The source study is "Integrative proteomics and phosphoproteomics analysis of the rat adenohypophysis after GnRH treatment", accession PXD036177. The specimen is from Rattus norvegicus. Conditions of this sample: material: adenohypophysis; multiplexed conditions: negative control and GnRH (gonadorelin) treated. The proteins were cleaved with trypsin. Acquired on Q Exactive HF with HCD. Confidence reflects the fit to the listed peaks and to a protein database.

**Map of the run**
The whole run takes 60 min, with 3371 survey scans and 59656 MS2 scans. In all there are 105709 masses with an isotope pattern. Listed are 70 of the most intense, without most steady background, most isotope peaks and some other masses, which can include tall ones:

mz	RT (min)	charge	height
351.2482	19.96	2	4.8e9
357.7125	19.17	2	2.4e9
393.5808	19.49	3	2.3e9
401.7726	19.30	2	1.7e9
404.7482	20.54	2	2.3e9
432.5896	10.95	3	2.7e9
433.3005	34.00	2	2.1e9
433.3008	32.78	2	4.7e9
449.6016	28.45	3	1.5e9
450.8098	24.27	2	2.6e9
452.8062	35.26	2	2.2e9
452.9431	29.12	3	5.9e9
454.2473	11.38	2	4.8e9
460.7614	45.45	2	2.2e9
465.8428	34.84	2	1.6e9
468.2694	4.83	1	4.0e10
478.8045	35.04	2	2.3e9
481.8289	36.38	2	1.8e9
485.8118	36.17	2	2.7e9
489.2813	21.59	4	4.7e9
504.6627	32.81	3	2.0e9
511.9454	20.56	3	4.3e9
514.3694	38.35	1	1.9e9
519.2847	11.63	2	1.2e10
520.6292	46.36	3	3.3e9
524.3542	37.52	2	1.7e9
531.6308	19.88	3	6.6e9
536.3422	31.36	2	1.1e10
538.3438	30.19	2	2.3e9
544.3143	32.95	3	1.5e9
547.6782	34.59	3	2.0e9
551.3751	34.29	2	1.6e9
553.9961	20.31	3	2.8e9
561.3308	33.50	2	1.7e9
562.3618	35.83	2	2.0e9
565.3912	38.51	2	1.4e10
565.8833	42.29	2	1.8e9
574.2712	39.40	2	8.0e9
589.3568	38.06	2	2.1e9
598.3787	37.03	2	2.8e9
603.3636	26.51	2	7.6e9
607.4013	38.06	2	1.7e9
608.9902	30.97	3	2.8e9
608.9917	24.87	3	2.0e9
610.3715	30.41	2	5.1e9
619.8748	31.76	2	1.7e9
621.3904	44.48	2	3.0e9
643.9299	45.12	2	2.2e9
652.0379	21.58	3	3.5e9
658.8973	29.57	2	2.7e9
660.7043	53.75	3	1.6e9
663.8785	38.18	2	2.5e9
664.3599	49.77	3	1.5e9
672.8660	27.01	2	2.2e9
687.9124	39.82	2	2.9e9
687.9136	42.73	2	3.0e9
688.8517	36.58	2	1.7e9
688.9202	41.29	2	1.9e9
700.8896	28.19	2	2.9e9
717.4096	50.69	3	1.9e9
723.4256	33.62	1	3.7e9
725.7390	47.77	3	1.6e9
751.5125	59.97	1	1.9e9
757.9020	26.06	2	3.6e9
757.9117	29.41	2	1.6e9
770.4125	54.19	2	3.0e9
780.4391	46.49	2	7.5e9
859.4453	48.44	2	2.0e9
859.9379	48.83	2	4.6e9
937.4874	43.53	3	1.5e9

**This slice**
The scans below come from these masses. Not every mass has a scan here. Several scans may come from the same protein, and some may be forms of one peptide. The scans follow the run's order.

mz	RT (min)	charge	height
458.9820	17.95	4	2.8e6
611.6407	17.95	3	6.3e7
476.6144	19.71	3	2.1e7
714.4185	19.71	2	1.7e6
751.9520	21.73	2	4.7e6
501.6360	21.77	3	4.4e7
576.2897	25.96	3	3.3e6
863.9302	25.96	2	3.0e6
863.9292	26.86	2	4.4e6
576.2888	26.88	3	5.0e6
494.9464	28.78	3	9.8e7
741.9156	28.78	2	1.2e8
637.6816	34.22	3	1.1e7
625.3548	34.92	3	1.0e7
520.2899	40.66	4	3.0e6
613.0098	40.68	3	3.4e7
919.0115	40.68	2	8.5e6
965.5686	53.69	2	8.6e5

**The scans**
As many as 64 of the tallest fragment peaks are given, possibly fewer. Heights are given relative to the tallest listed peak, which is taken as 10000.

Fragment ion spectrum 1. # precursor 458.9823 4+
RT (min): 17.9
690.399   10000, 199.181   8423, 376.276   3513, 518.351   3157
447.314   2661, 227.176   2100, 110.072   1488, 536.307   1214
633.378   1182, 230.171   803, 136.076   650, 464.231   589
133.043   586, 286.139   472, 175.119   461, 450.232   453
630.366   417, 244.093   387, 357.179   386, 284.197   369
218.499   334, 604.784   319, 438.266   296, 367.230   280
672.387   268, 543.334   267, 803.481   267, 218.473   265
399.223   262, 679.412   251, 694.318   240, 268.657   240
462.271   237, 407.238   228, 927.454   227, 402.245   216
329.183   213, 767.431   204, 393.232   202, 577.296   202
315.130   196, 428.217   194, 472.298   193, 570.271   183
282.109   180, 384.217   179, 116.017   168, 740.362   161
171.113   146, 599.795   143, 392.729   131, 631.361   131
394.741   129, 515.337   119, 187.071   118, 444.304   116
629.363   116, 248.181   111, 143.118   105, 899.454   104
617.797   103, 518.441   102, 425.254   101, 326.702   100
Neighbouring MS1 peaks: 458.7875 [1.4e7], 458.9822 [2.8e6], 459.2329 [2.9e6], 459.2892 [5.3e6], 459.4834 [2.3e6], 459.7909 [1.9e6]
Proposed peptide: (tmt)-TIADHC(cam)PDSAC(cam)K(tmt)
P(correct): 0.99
Not ruled out: none found
Source protein: Catenin alpha-1 (Ctnna1, Q5U302)
Matched peaks:
mz,ion
376.28,y1 +K(tmt)
536.31,y2 +C(cam)
268.66,y2^2+
444.30,b2 +(tmt)-TI
515.34,b3 +A
630.37,b4 +D
767.43,b5 +H
384.22,b5^2+
927.45,b6 +C(cam)
464.23,b6^2+
570.27,b8^2+ +PD
604.78,b9-H2O^2+
110.07,H immonium
133.04,C(cam) immonium
230.17,whole tag

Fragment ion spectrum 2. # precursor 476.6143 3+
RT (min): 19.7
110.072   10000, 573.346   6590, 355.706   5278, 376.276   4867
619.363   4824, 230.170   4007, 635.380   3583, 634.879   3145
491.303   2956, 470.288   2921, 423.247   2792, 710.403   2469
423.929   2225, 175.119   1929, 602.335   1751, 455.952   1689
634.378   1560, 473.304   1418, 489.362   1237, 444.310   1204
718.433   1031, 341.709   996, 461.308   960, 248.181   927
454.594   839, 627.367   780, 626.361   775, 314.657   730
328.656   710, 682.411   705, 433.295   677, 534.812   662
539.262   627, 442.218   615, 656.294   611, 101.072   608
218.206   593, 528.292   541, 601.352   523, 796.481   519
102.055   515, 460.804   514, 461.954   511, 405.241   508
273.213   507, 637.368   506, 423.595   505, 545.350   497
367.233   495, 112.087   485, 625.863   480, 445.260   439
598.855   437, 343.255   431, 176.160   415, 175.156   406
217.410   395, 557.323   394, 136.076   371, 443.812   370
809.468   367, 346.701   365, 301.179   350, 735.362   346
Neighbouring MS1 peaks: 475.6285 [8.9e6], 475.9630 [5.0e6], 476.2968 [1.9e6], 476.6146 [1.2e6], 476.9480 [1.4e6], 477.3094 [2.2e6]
Proposed peptide: (tmt)-LTEHVQDK(tmt)
P(correct): 0.99
Not ruled out: none found
Source protein: 1-acylglycerol-3-phosphate O-acyltransferase 6 (Lysophosphatidic acid acyltransferase, zeta) (Gpat4, Q0ZFS7)
Matched peaks:
mz,ion
376.28,y1 +K(tmt)
491.30,y2 +D
619.36,y3 +Q
718.43,y4 +V
343.26,b1 +(tmt)-L
573.35,b3 +TE
710.40,b4 +H
355.71,b4^2+
809.47,b5 +V
405.24,b5^2+
601.35,y3-H2O
602.34,y3-NH3
301.18,y3-H2O^2+
346.70,b4-H2O^2+
545.35,a3
682.41,a4
101.07,Q immonium
102.06,E immonium
110.07,H immonium
230.17,whole tag

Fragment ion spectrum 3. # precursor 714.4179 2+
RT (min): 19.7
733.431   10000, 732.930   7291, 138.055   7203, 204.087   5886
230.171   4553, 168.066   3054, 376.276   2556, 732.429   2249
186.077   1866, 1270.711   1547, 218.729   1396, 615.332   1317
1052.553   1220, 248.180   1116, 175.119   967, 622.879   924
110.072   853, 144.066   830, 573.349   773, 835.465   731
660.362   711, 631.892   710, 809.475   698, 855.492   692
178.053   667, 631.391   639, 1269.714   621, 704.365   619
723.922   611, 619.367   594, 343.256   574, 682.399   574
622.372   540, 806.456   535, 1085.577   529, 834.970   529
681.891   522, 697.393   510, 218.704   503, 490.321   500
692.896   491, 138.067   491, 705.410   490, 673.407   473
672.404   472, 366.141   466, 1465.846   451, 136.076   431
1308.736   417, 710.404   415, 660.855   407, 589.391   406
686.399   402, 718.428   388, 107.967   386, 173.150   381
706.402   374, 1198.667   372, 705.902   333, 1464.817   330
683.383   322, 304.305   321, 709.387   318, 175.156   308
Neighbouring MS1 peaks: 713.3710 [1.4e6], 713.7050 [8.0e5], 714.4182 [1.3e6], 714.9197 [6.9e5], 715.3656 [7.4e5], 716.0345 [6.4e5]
The same neutral mass as scan 2, in a different charge state and at about the same time. Recurring here: that scan's b1, b3, b4, b5, y1, y3 and y4.
Proposed peptide: (tmt)-LTEHVQDK(tmt)
P(correct): 0.90
Not ruled out: none found
Source protein: 1-acylglycerol-3-phosphate O-acyltransferase 6 (Lysophosphatidic acid acyltransferase, zeta) (Gpat4, Q0ZFS7)
Matched peaks:
mz,ion
376.28,y1 +K(tmt)
619.37,y3 +QD
718.43,y4 +V
855.49,y5 +H
1085.58,y7 +TE
343.26,b1 +(tmt)-L
573.35,b3 +TE
710.40,b4 +H
809.48,b5 +V
1052.55,b7 +QD
705.41,p-H2O^2+
705.90,p-NH3^2+
110.07,H immonium
230.17,whole tag
706.40,p-NH3^2+ M+1

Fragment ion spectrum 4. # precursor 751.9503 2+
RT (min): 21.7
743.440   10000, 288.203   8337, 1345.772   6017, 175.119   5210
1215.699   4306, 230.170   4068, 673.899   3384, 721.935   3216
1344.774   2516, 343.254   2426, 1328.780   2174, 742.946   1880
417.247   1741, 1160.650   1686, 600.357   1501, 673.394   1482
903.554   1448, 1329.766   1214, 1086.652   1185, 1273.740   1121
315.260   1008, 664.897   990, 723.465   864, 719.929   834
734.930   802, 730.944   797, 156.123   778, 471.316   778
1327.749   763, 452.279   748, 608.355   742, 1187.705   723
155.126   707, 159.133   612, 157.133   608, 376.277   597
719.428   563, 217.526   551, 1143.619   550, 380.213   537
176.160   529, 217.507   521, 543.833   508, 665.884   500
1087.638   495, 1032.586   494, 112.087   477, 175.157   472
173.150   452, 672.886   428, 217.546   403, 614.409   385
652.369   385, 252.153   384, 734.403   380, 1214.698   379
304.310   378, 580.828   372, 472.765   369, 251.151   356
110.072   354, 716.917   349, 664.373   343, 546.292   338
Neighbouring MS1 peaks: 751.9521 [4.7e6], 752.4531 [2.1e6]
Proposed peptide: (tmt)-LQEK(tmt)EELR
P(correct): 0.99
Not ruled out: none found
Source protein: Lamin-B1 (Lmnb1, P70615)
Matched peaks:
mz,ion
175.12,y1 +R
288.20,y2 +L
417.25,y3 +E
546.29,y4 +E
903.55,y5 +K(tmt)
452.28,y5^2+
1032.59,y6 +E
1160.65,y7 +Q
580.83,y7^2+
343.25,b1 +(tmt)-L
471.32,b2 +Q
600.36,b3 +E
1086.65,b5 +K(tmt)E
543.83,b5^2+
1215.70,b6 +E
608.36,b6^2+
1328.78,b7 +L
664.90,b7^2+
1143.62,y7-NH3
315.26,a1
1187.71,a6
742.95,p-H2O^2+
743.44,p-NH3^2+
112.09,R-NH3 immonium
230.17,whole tag

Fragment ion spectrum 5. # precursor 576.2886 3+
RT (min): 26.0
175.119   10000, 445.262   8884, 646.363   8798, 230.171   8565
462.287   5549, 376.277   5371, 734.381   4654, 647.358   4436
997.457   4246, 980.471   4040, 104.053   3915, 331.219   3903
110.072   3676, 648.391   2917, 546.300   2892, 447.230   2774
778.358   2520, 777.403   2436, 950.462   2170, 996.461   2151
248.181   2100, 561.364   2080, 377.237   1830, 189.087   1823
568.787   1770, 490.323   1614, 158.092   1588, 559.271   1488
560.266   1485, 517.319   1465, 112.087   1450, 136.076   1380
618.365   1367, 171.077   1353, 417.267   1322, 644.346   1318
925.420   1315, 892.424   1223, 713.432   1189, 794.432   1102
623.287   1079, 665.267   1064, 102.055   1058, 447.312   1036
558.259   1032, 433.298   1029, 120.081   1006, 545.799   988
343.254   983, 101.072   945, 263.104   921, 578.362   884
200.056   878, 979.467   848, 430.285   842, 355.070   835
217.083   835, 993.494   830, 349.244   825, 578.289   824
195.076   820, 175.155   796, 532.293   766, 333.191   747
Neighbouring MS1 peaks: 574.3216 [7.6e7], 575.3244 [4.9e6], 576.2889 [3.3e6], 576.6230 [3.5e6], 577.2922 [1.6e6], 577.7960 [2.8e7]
Proposed peptide: (tmt)-LSSEMN(deam)TSTVNSAR
P(correct): 0.99
Not ruled out: none found
Source protein: Lamin-B1 (Lmnb1, P70615)
Matched peaks:
mz,ion
175.12,y1 +R
333.19,y3 +SA
447.23,y4 +N
546.30,y5 +V
647.36,y6 +T
734.38,y7 +S
950.46,y9 +N(deam)T
343.25,b1 +(tmt)-L
430.29,b2 +S
517.32,b3 +S
646.36,b4 +E
777.40,b5 +M
892.42,b6 +N(deam)
993.49,b7 +T
158.09,y1-NH3
618.37,a4
102.06,E immonium
104.05,M immonium
112.09,R-NH3 immonium
230.17,whole tag

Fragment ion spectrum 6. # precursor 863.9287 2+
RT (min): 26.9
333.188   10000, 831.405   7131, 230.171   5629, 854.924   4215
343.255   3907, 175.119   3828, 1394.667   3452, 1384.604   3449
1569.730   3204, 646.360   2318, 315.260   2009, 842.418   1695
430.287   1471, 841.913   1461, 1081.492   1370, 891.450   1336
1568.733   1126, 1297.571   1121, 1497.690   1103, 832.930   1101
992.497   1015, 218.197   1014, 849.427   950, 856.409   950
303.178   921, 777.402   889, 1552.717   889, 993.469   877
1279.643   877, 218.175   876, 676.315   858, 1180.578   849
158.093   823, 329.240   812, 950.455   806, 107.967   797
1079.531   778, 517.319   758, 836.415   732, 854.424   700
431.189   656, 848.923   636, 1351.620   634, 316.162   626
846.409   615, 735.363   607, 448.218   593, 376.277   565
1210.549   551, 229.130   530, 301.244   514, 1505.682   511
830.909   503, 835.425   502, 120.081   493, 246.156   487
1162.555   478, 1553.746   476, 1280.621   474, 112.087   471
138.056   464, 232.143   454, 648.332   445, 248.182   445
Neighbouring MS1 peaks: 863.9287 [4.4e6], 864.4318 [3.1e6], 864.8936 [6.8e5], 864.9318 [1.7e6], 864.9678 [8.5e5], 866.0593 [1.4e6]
Same neutral mass as scan 5, in a different charge state. A modification may sit on another residue here, which would move the fragments between the two sites. Recurring here: scan 5's b1, b2, b3, b4, b5, y1, y3 and y9.
Proposed peptide: (tmt)-LSSEMNTSTVN(deam)SAR
P(correct): 0.99
Not ruled out: none found
Source protein: Lamin-B1 (Lmnb1, P70615)
Matched peaks:
mz,ion
175.12,y1 +R
246.16,y2 +A
333.19,y3 +S
448.22,y4 +N(deam)
648.33,y6 +TV
735.36,y7 +S
836.42,y8 +T
950.46,y9 +N
1081.49,y10 +M
1210.55,y11 +E
1297.57,y12 +S
1384.60,y13 +S
343.26,b1 +(tmt)-L
430.29,b2 +S
517.32,b3 +S
646.36,b4 +E
777.40,b5 +M
891.45,b6 +N
992.50,b7 +T
1079.53,b8 +S
1180.58,b9 +T
1279.64,b10 +V
1394.67,b11 +N(deam)
158.09,y1-NH3
229.13,y2-NH3
316.16,y3-NH3
431.19,y4-NH3
1162.56,b9-H2O
315.26,a1
854.92,p-H2O^2+
112.09,R-NH3 immonium
230.17,whole tag

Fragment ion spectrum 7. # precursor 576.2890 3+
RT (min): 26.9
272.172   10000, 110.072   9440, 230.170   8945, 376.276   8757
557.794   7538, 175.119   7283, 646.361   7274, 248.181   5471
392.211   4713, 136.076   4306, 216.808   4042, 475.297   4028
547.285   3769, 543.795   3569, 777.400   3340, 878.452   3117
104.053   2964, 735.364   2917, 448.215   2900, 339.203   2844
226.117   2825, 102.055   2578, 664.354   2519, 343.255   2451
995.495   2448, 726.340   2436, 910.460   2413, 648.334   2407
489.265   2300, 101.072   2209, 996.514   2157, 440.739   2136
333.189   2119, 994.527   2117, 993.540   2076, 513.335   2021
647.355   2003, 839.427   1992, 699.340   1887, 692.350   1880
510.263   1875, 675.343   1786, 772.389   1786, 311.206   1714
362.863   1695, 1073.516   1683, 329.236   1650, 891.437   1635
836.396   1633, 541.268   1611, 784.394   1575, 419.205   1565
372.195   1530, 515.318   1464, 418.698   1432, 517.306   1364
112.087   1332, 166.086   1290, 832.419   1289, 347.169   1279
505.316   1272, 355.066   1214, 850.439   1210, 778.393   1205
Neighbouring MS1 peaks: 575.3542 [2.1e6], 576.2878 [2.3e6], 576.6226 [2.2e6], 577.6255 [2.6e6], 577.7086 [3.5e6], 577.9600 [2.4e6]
The same precursor as scan 5. A modification may sit on another residue here, which would move the fragments between the two sites. The peaks in common include that scan's b1, b4, b5, y1 and y3.
Proposed peptide: (tmt)-LSSEMNTSTVN(deam)SAR
P(correct): 0.99
Not ruled out: none found
Source protein: Lamin-B1 (Lmnb1, P70615)
Matched peaks:
mz,ion
175.12,y1 +R
333.19,y3 +SA
448.22,y4 +N(deam)
547.29,y5 +V
648.33,y6 +T
735.36,y7 +S
343.26,b1 +(tmt)-L
646.36,b4 +SSE
777.40,b5 +M
891.44,b6 +N
102.06,E immonium
104.05,M immonium
112.09,R-NH3 immonium
230.17,whole tag

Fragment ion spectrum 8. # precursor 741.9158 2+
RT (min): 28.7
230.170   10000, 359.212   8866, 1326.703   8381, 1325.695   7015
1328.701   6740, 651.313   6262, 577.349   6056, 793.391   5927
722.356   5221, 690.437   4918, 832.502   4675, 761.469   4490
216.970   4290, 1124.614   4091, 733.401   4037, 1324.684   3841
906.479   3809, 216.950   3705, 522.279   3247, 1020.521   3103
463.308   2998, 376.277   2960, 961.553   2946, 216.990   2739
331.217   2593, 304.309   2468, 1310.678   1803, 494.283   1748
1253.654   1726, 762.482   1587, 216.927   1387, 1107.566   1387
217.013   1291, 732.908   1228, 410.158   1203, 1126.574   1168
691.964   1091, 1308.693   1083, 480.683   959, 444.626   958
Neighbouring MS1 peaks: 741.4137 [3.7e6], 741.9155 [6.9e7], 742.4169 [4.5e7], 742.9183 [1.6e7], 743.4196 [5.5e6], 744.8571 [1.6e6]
Proposed peptide: (tmt)-EYEAALNSK(tmt)
P(correct): 0.99
Not ruled out: none found
Source protein: Lamin-B1 (Lmnb1, P70615)
Matched peaks:
mz,ion
376.28,y1 +K(tmt)
463.31,y2 +S
577.35,y3 +N
690.44,y4 +L
761.47,y5 +A
832.50,y6 +A
961.55,y7 +E
1124.61,y8 +Y
359.21,b1 +(tmt)-E
522.28,b2 +Y
651.31,b3 +E
722.36,b4 +A
793.39,b5 +A
906.48,b6 +L
1020.52,b7 +N
1107.57,b8 +S
331.22,a1
494.28,a2
732.91,p-H2O^2+
733.40,p-NH3^2+
230.17,whole tag

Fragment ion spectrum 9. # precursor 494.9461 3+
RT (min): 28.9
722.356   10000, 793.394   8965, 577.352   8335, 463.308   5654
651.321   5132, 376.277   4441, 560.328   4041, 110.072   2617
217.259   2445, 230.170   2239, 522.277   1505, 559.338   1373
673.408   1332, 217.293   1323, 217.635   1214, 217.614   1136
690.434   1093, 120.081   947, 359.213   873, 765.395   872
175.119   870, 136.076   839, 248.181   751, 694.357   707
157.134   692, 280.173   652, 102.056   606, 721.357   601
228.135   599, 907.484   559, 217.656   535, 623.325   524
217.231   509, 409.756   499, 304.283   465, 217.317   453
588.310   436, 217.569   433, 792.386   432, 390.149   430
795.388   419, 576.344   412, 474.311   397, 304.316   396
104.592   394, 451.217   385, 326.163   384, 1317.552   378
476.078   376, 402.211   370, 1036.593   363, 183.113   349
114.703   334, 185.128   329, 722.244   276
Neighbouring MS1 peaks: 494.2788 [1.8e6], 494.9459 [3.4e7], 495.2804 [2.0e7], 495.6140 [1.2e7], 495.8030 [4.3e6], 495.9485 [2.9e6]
The same neutral mass as scan 8, at another charge and at about the same time. The peaks in common include scan 8's b2, b3, b4, b5, y1, y2, y3 and y4.
Proposed peptide: (tmt)-EYEAALNSK(tmt)
P(correct): 0.99
Not ruled out: none found
Source protein: Lamin-B1 (Lmnb1, P70615)
Matched peaks:
mz,ion
376.28,y1 +K(tmt)
463.31,y2 +S
577.35,y3 +N
690.43,y4 +L
359.21,b1 +(tmt)-E
522.28,b2 +Y
651.32,b3 +E
722.36,b4 +A
793.39,b5 +A
559.34,y3-H2O
560.33,y3-NH3
280.17,y3-H2O^2+
673.41,y4-NH3
623.33,a3
765.40,a5
157.13,int. AL-CO
185.13,int. AL
228.14,int. LN
102.06,E immonium
136.08,Y immonium
230.17,whole tag

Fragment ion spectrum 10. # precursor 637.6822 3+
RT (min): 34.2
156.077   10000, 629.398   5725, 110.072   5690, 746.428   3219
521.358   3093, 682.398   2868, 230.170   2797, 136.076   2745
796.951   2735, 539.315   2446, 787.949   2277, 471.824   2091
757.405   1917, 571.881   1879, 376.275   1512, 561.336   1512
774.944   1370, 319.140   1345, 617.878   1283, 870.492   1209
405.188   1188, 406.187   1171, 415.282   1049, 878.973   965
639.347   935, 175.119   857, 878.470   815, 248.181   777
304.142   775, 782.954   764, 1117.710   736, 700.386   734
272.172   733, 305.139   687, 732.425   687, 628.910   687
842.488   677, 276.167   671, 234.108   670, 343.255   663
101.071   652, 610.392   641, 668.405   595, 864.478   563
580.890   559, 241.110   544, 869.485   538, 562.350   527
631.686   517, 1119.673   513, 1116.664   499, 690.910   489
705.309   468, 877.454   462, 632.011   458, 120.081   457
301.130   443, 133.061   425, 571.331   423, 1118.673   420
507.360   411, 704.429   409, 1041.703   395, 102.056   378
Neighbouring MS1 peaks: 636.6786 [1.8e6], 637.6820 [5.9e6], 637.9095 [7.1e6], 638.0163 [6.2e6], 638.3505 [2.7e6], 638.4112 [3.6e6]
Proposed peptide: (tmt)-LYK(tmt)EELEQTYH
P(correct): 0.99
Not ruled out: none found
Source protein: Lamin-B1 (Lmnb1, P70615)
Matched peaks:
mz,ion
156.08,y1 +H
319.14,y2 +Y
343.26,b1 +(tmt)-L
561.34,b5^2+
617.88,b6^2+ +L
682.40,b7^2+ +E
746.43,b8^2+ +Q
796.95,b9^2+ +T
301.13,y2-H2O
787.95,b9-H2O^2+
869.49,b10-H2O^2+
632.01,p-NH3^3+
101.07,Q immonium
102.06,E immonium
110.07,H immonium
136.08,Y immonium
230.17,whole tag

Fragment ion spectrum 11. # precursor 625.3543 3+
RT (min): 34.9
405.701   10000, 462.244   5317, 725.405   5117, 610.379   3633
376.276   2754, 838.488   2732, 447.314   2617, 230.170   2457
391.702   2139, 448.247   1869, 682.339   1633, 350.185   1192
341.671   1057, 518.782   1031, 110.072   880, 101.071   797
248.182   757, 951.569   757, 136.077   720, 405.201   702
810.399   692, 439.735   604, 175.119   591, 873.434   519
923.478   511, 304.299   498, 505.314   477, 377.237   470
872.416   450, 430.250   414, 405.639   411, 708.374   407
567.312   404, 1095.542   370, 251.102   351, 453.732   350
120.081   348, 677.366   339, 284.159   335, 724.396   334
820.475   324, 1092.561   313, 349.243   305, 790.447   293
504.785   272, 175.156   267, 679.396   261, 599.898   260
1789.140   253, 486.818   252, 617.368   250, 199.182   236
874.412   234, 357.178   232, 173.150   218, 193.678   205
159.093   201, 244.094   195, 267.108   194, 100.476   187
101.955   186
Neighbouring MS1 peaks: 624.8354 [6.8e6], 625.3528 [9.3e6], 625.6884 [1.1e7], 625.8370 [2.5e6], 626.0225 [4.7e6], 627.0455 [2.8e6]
Proposed peptide: (tmt)-AEHDQLLLN(deam)YAK(tmt)
P(correct): 0.99
Not ruled out: none found
Source protein: Lamin-B1 (Lmnb1, P70615)
Matched peaks:
mz,ion
376.28,y1 +K(tmt)
447.31,y2 +A
610.38,y3 +Y
725.41,y4 +N(deam)
838.49,y5 +L
951.57,y6 +L
430.25,b2 +(tmt)-AE
567.31,b3 +H
284.16,b3^2+
682.34,b4 +D
341.67,b4^2+
810.40,b5 +Q
405.70,b5^2+
923.48,b6 +L
462.24,b6^2+
518.78,b7^2+ +L
708.37,y4-NH3
453.73,b6-NH3^2+
244.09,int. DQ
267.11,int. EH
357.18,int. DQL
101.07,Q immonium
110.07,H immonium
136.08,Y immonium
230.17,whole tag

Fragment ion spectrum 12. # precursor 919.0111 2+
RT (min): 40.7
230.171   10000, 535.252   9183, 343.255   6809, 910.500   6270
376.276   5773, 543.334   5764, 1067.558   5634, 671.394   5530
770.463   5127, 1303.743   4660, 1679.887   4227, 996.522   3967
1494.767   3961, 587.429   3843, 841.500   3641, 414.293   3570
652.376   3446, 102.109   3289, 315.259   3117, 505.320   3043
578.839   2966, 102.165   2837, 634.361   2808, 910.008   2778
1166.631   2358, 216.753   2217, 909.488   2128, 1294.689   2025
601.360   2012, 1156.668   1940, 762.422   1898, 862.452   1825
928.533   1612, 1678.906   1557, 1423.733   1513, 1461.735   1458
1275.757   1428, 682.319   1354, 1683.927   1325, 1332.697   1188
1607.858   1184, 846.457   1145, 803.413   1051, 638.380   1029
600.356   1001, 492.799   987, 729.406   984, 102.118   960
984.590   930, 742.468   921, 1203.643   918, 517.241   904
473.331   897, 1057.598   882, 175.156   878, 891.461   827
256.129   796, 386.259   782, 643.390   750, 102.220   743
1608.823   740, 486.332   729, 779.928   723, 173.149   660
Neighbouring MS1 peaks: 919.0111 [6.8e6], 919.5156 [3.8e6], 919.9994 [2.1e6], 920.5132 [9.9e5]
Proposed peptide: (tmt)-IAEQVASFQEEK(tmt)
P(correct): 0.99
Not ruled out: none found
Source protein: Catenin alpha-1 (Ctnna1, Q5U302)
Matched peaks:
mz,ion
376.28,y1 +K(tmt)
505.32,y2 +E
634.36,y3 +E
762.42,y4 +Q
909.49,y5 +F
996.52,y6 +S
1067.56,y7 +A
1166.63,y8 +V
1294.69,y9 +Q
1423.73,y10 +E
1494.77,y11 +A
343.26,b1 +(tmt)-I
414.29,b2 +A
543.33,b3 +E
671.39,b4 +Q
770.46,b5 +V
841.50,b6 +A
928.53,b7 +S
1332.70,b10 +FQE
1461.74,b11 +E
1057.60,b8-H2O
315.26,a1
742.47,a5
910.01,p-H2O^2+
910.50,p-NH3^2+
230.17,whole tag

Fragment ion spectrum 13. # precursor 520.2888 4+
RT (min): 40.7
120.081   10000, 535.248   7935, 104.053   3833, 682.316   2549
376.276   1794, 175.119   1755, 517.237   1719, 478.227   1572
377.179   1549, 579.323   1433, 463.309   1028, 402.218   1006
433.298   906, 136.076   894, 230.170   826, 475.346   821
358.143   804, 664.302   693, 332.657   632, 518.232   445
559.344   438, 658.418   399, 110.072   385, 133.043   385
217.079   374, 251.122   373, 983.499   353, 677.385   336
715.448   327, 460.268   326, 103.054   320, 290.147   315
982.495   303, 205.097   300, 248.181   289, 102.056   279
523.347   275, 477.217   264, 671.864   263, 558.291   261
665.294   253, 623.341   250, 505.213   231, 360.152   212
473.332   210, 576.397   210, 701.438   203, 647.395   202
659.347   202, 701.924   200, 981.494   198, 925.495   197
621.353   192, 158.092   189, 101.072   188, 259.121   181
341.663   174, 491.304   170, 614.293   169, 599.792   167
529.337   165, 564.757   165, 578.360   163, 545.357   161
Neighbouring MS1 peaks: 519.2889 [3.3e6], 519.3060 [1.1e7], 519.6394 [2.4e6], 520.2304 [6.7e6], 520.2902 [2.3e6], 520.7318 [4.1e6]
Proposed peptide: (tmt)-IALYC(cam)HQLNIC(cam)SK(tmt)
P(correct): 0.90
Not ruled out: none found
Source protein: Catenin alpha-1 (Ctnna1, Q5U302)
Matched peaks:
mz,ion
376.28,y1 +K(tmt)
463.31,y2 +S
623.34,y3 +C(cam)
558.29,b7^2+
671.86,b9^2+ +LN
101.07,Q immonium
110.07,H immonium
133.04,C(cam) immonium
136.08,Y immonium
230.17,whole tag

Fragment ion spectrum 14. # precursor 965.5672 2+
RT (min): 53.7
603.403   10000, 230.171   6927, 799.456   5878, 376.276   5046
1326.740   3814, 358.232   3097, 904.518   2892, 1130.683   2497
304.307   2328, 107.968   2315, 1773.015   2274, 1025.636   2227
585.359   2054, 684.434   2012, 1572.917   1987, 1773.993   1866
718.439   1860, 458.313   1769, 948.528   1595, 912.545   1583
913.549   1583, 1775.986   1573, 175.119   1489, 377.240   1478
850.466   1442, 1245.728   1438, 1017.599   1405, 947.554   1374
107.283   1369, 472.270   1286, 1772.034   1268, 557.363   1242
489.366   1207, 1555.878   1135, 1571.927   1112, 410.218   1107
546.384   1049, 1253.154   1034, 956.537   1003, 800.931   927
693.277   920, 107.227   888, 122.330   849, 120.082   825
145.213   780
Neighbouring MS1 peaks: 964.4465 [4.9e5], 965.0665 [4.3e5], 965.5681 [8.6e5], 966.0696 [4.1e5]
Proposed peptide: (tmt)-QGGLVDLLWDGGLK(tmt) picked at isotope +1
P(correct): 0.99
Not ruled out: none found
Source protein: 1-acylglycerol-3-phosphate O-acyltransferase 6 (Lysophosphatidic acid acyltransferase, zeta) (Gpat4, Q0ZFS7)
Matched peaks:
mz,ion
376.28,y1 +K(tmt)
489.37,y2 +L
546.38,y3 +G
603.40,y4 +G
718.44,y5 +D
904.52,y6 +W
1017.60,y7 +L
1130.68,y8 +L
1245.73,y9 +D
1571.93,y13
358.23,b1 +(tmt)-Q
472.27,b3 +GG
585.36,b4 +L
684.43,b5 +V
799.46,b6 +D
912.55,b7 +L
1025.64,b8 +L
1326.74,b10 +WD
557.36,a4
230.17,whole tag
913.55,b7 M+1
1572.92,y13 M+1

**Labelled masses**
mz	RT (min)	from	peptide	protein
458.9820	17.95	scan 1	(tmt)-TIADHC(cam)PDSAC(cam)K(tmt)	Ctnna1
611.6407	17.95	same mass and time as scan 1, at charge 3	(tmt)-TIADHC(cam)PDSAC(cam)K(tmt)	Ctnna1
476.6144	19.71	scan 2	(tmt)-LTEHVQDK(tmt)	Gpat4
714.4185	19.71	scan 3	(tmt)-LTEHVQDK(tmt)	Gpat4
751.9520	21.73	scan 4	(tmt)-LQEK(tmt)EELR	Lmnb1
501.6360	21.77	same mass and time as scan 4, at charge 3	(tmt)-LQEK(tmt)EELR	Lmnb1
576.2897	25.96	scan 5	(tmt)-LSSEMN(deam)TSTVNSAR	Lmnb1
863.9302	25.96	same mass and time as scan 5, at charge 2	(tmt)-LSSEMN(deam)TSTVNSAR	Lmnb1
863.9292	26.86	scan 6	(tmt)-LSSEMNTSTVN(deam)SAR	Lmnb1
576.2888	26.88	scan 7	(tmt)-LSSEMNTSTVN(deam)SAR	Lmnb1
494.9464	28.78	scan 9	(tmt)-EYEAALNSK(tmt)	Lmnb1
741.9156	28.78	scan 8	(tmt)-EYEAALNSK(tmt)	Lmnb1
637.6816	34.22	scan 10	(tmt)-LYK(tmt)EELEQTYH	Lmnb1
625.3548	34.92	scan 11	(tmt)-AEHDQLLLN(deam)YAK(tmt)	Lmnb1
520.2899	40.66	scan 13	(tmt)-IALYC(cam)HQLNIC(cam)SK(tmt)	Ctnna1
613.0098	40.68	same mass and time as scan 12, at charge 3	(tmt)-IAEQVASFQEEK(tmt)	Ctnna1
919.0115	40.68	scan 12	(tmt)-IAEQVASFQEEK(tmt)	Ctnna1
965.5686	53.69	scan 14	(tmt)-QGGLVDLLWDGGLK(tmt) picked at isotope +1	Gpat4

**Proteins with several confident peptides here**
- Scans 1, 12 and 13: 3 peptides of Catenin alpha-1 (Ctnna1, Q5U302). These scans cover residues 700-711, 778-789 and 799-811 of its 922 residues.
- Scans 2, 3 and 14: 2 peptides of 1-acylglycerol-3-phosphate O-acyltransferase 6 (Lysophosphatidic acid acyltransferase, zeta) (Gpat4, Q0ZFS7). These scans cover residues 305-312 and 413-426 of its 456 residues.
- Scans 4, 5, 6, 7, 8, 9, 10 and 11: 5 peptides of Lamin-B1 (Lmnb1, P70615). These scans cover residues 30-37, 112-123, 137-145, 259-269 and 277-290 of its 587 residues.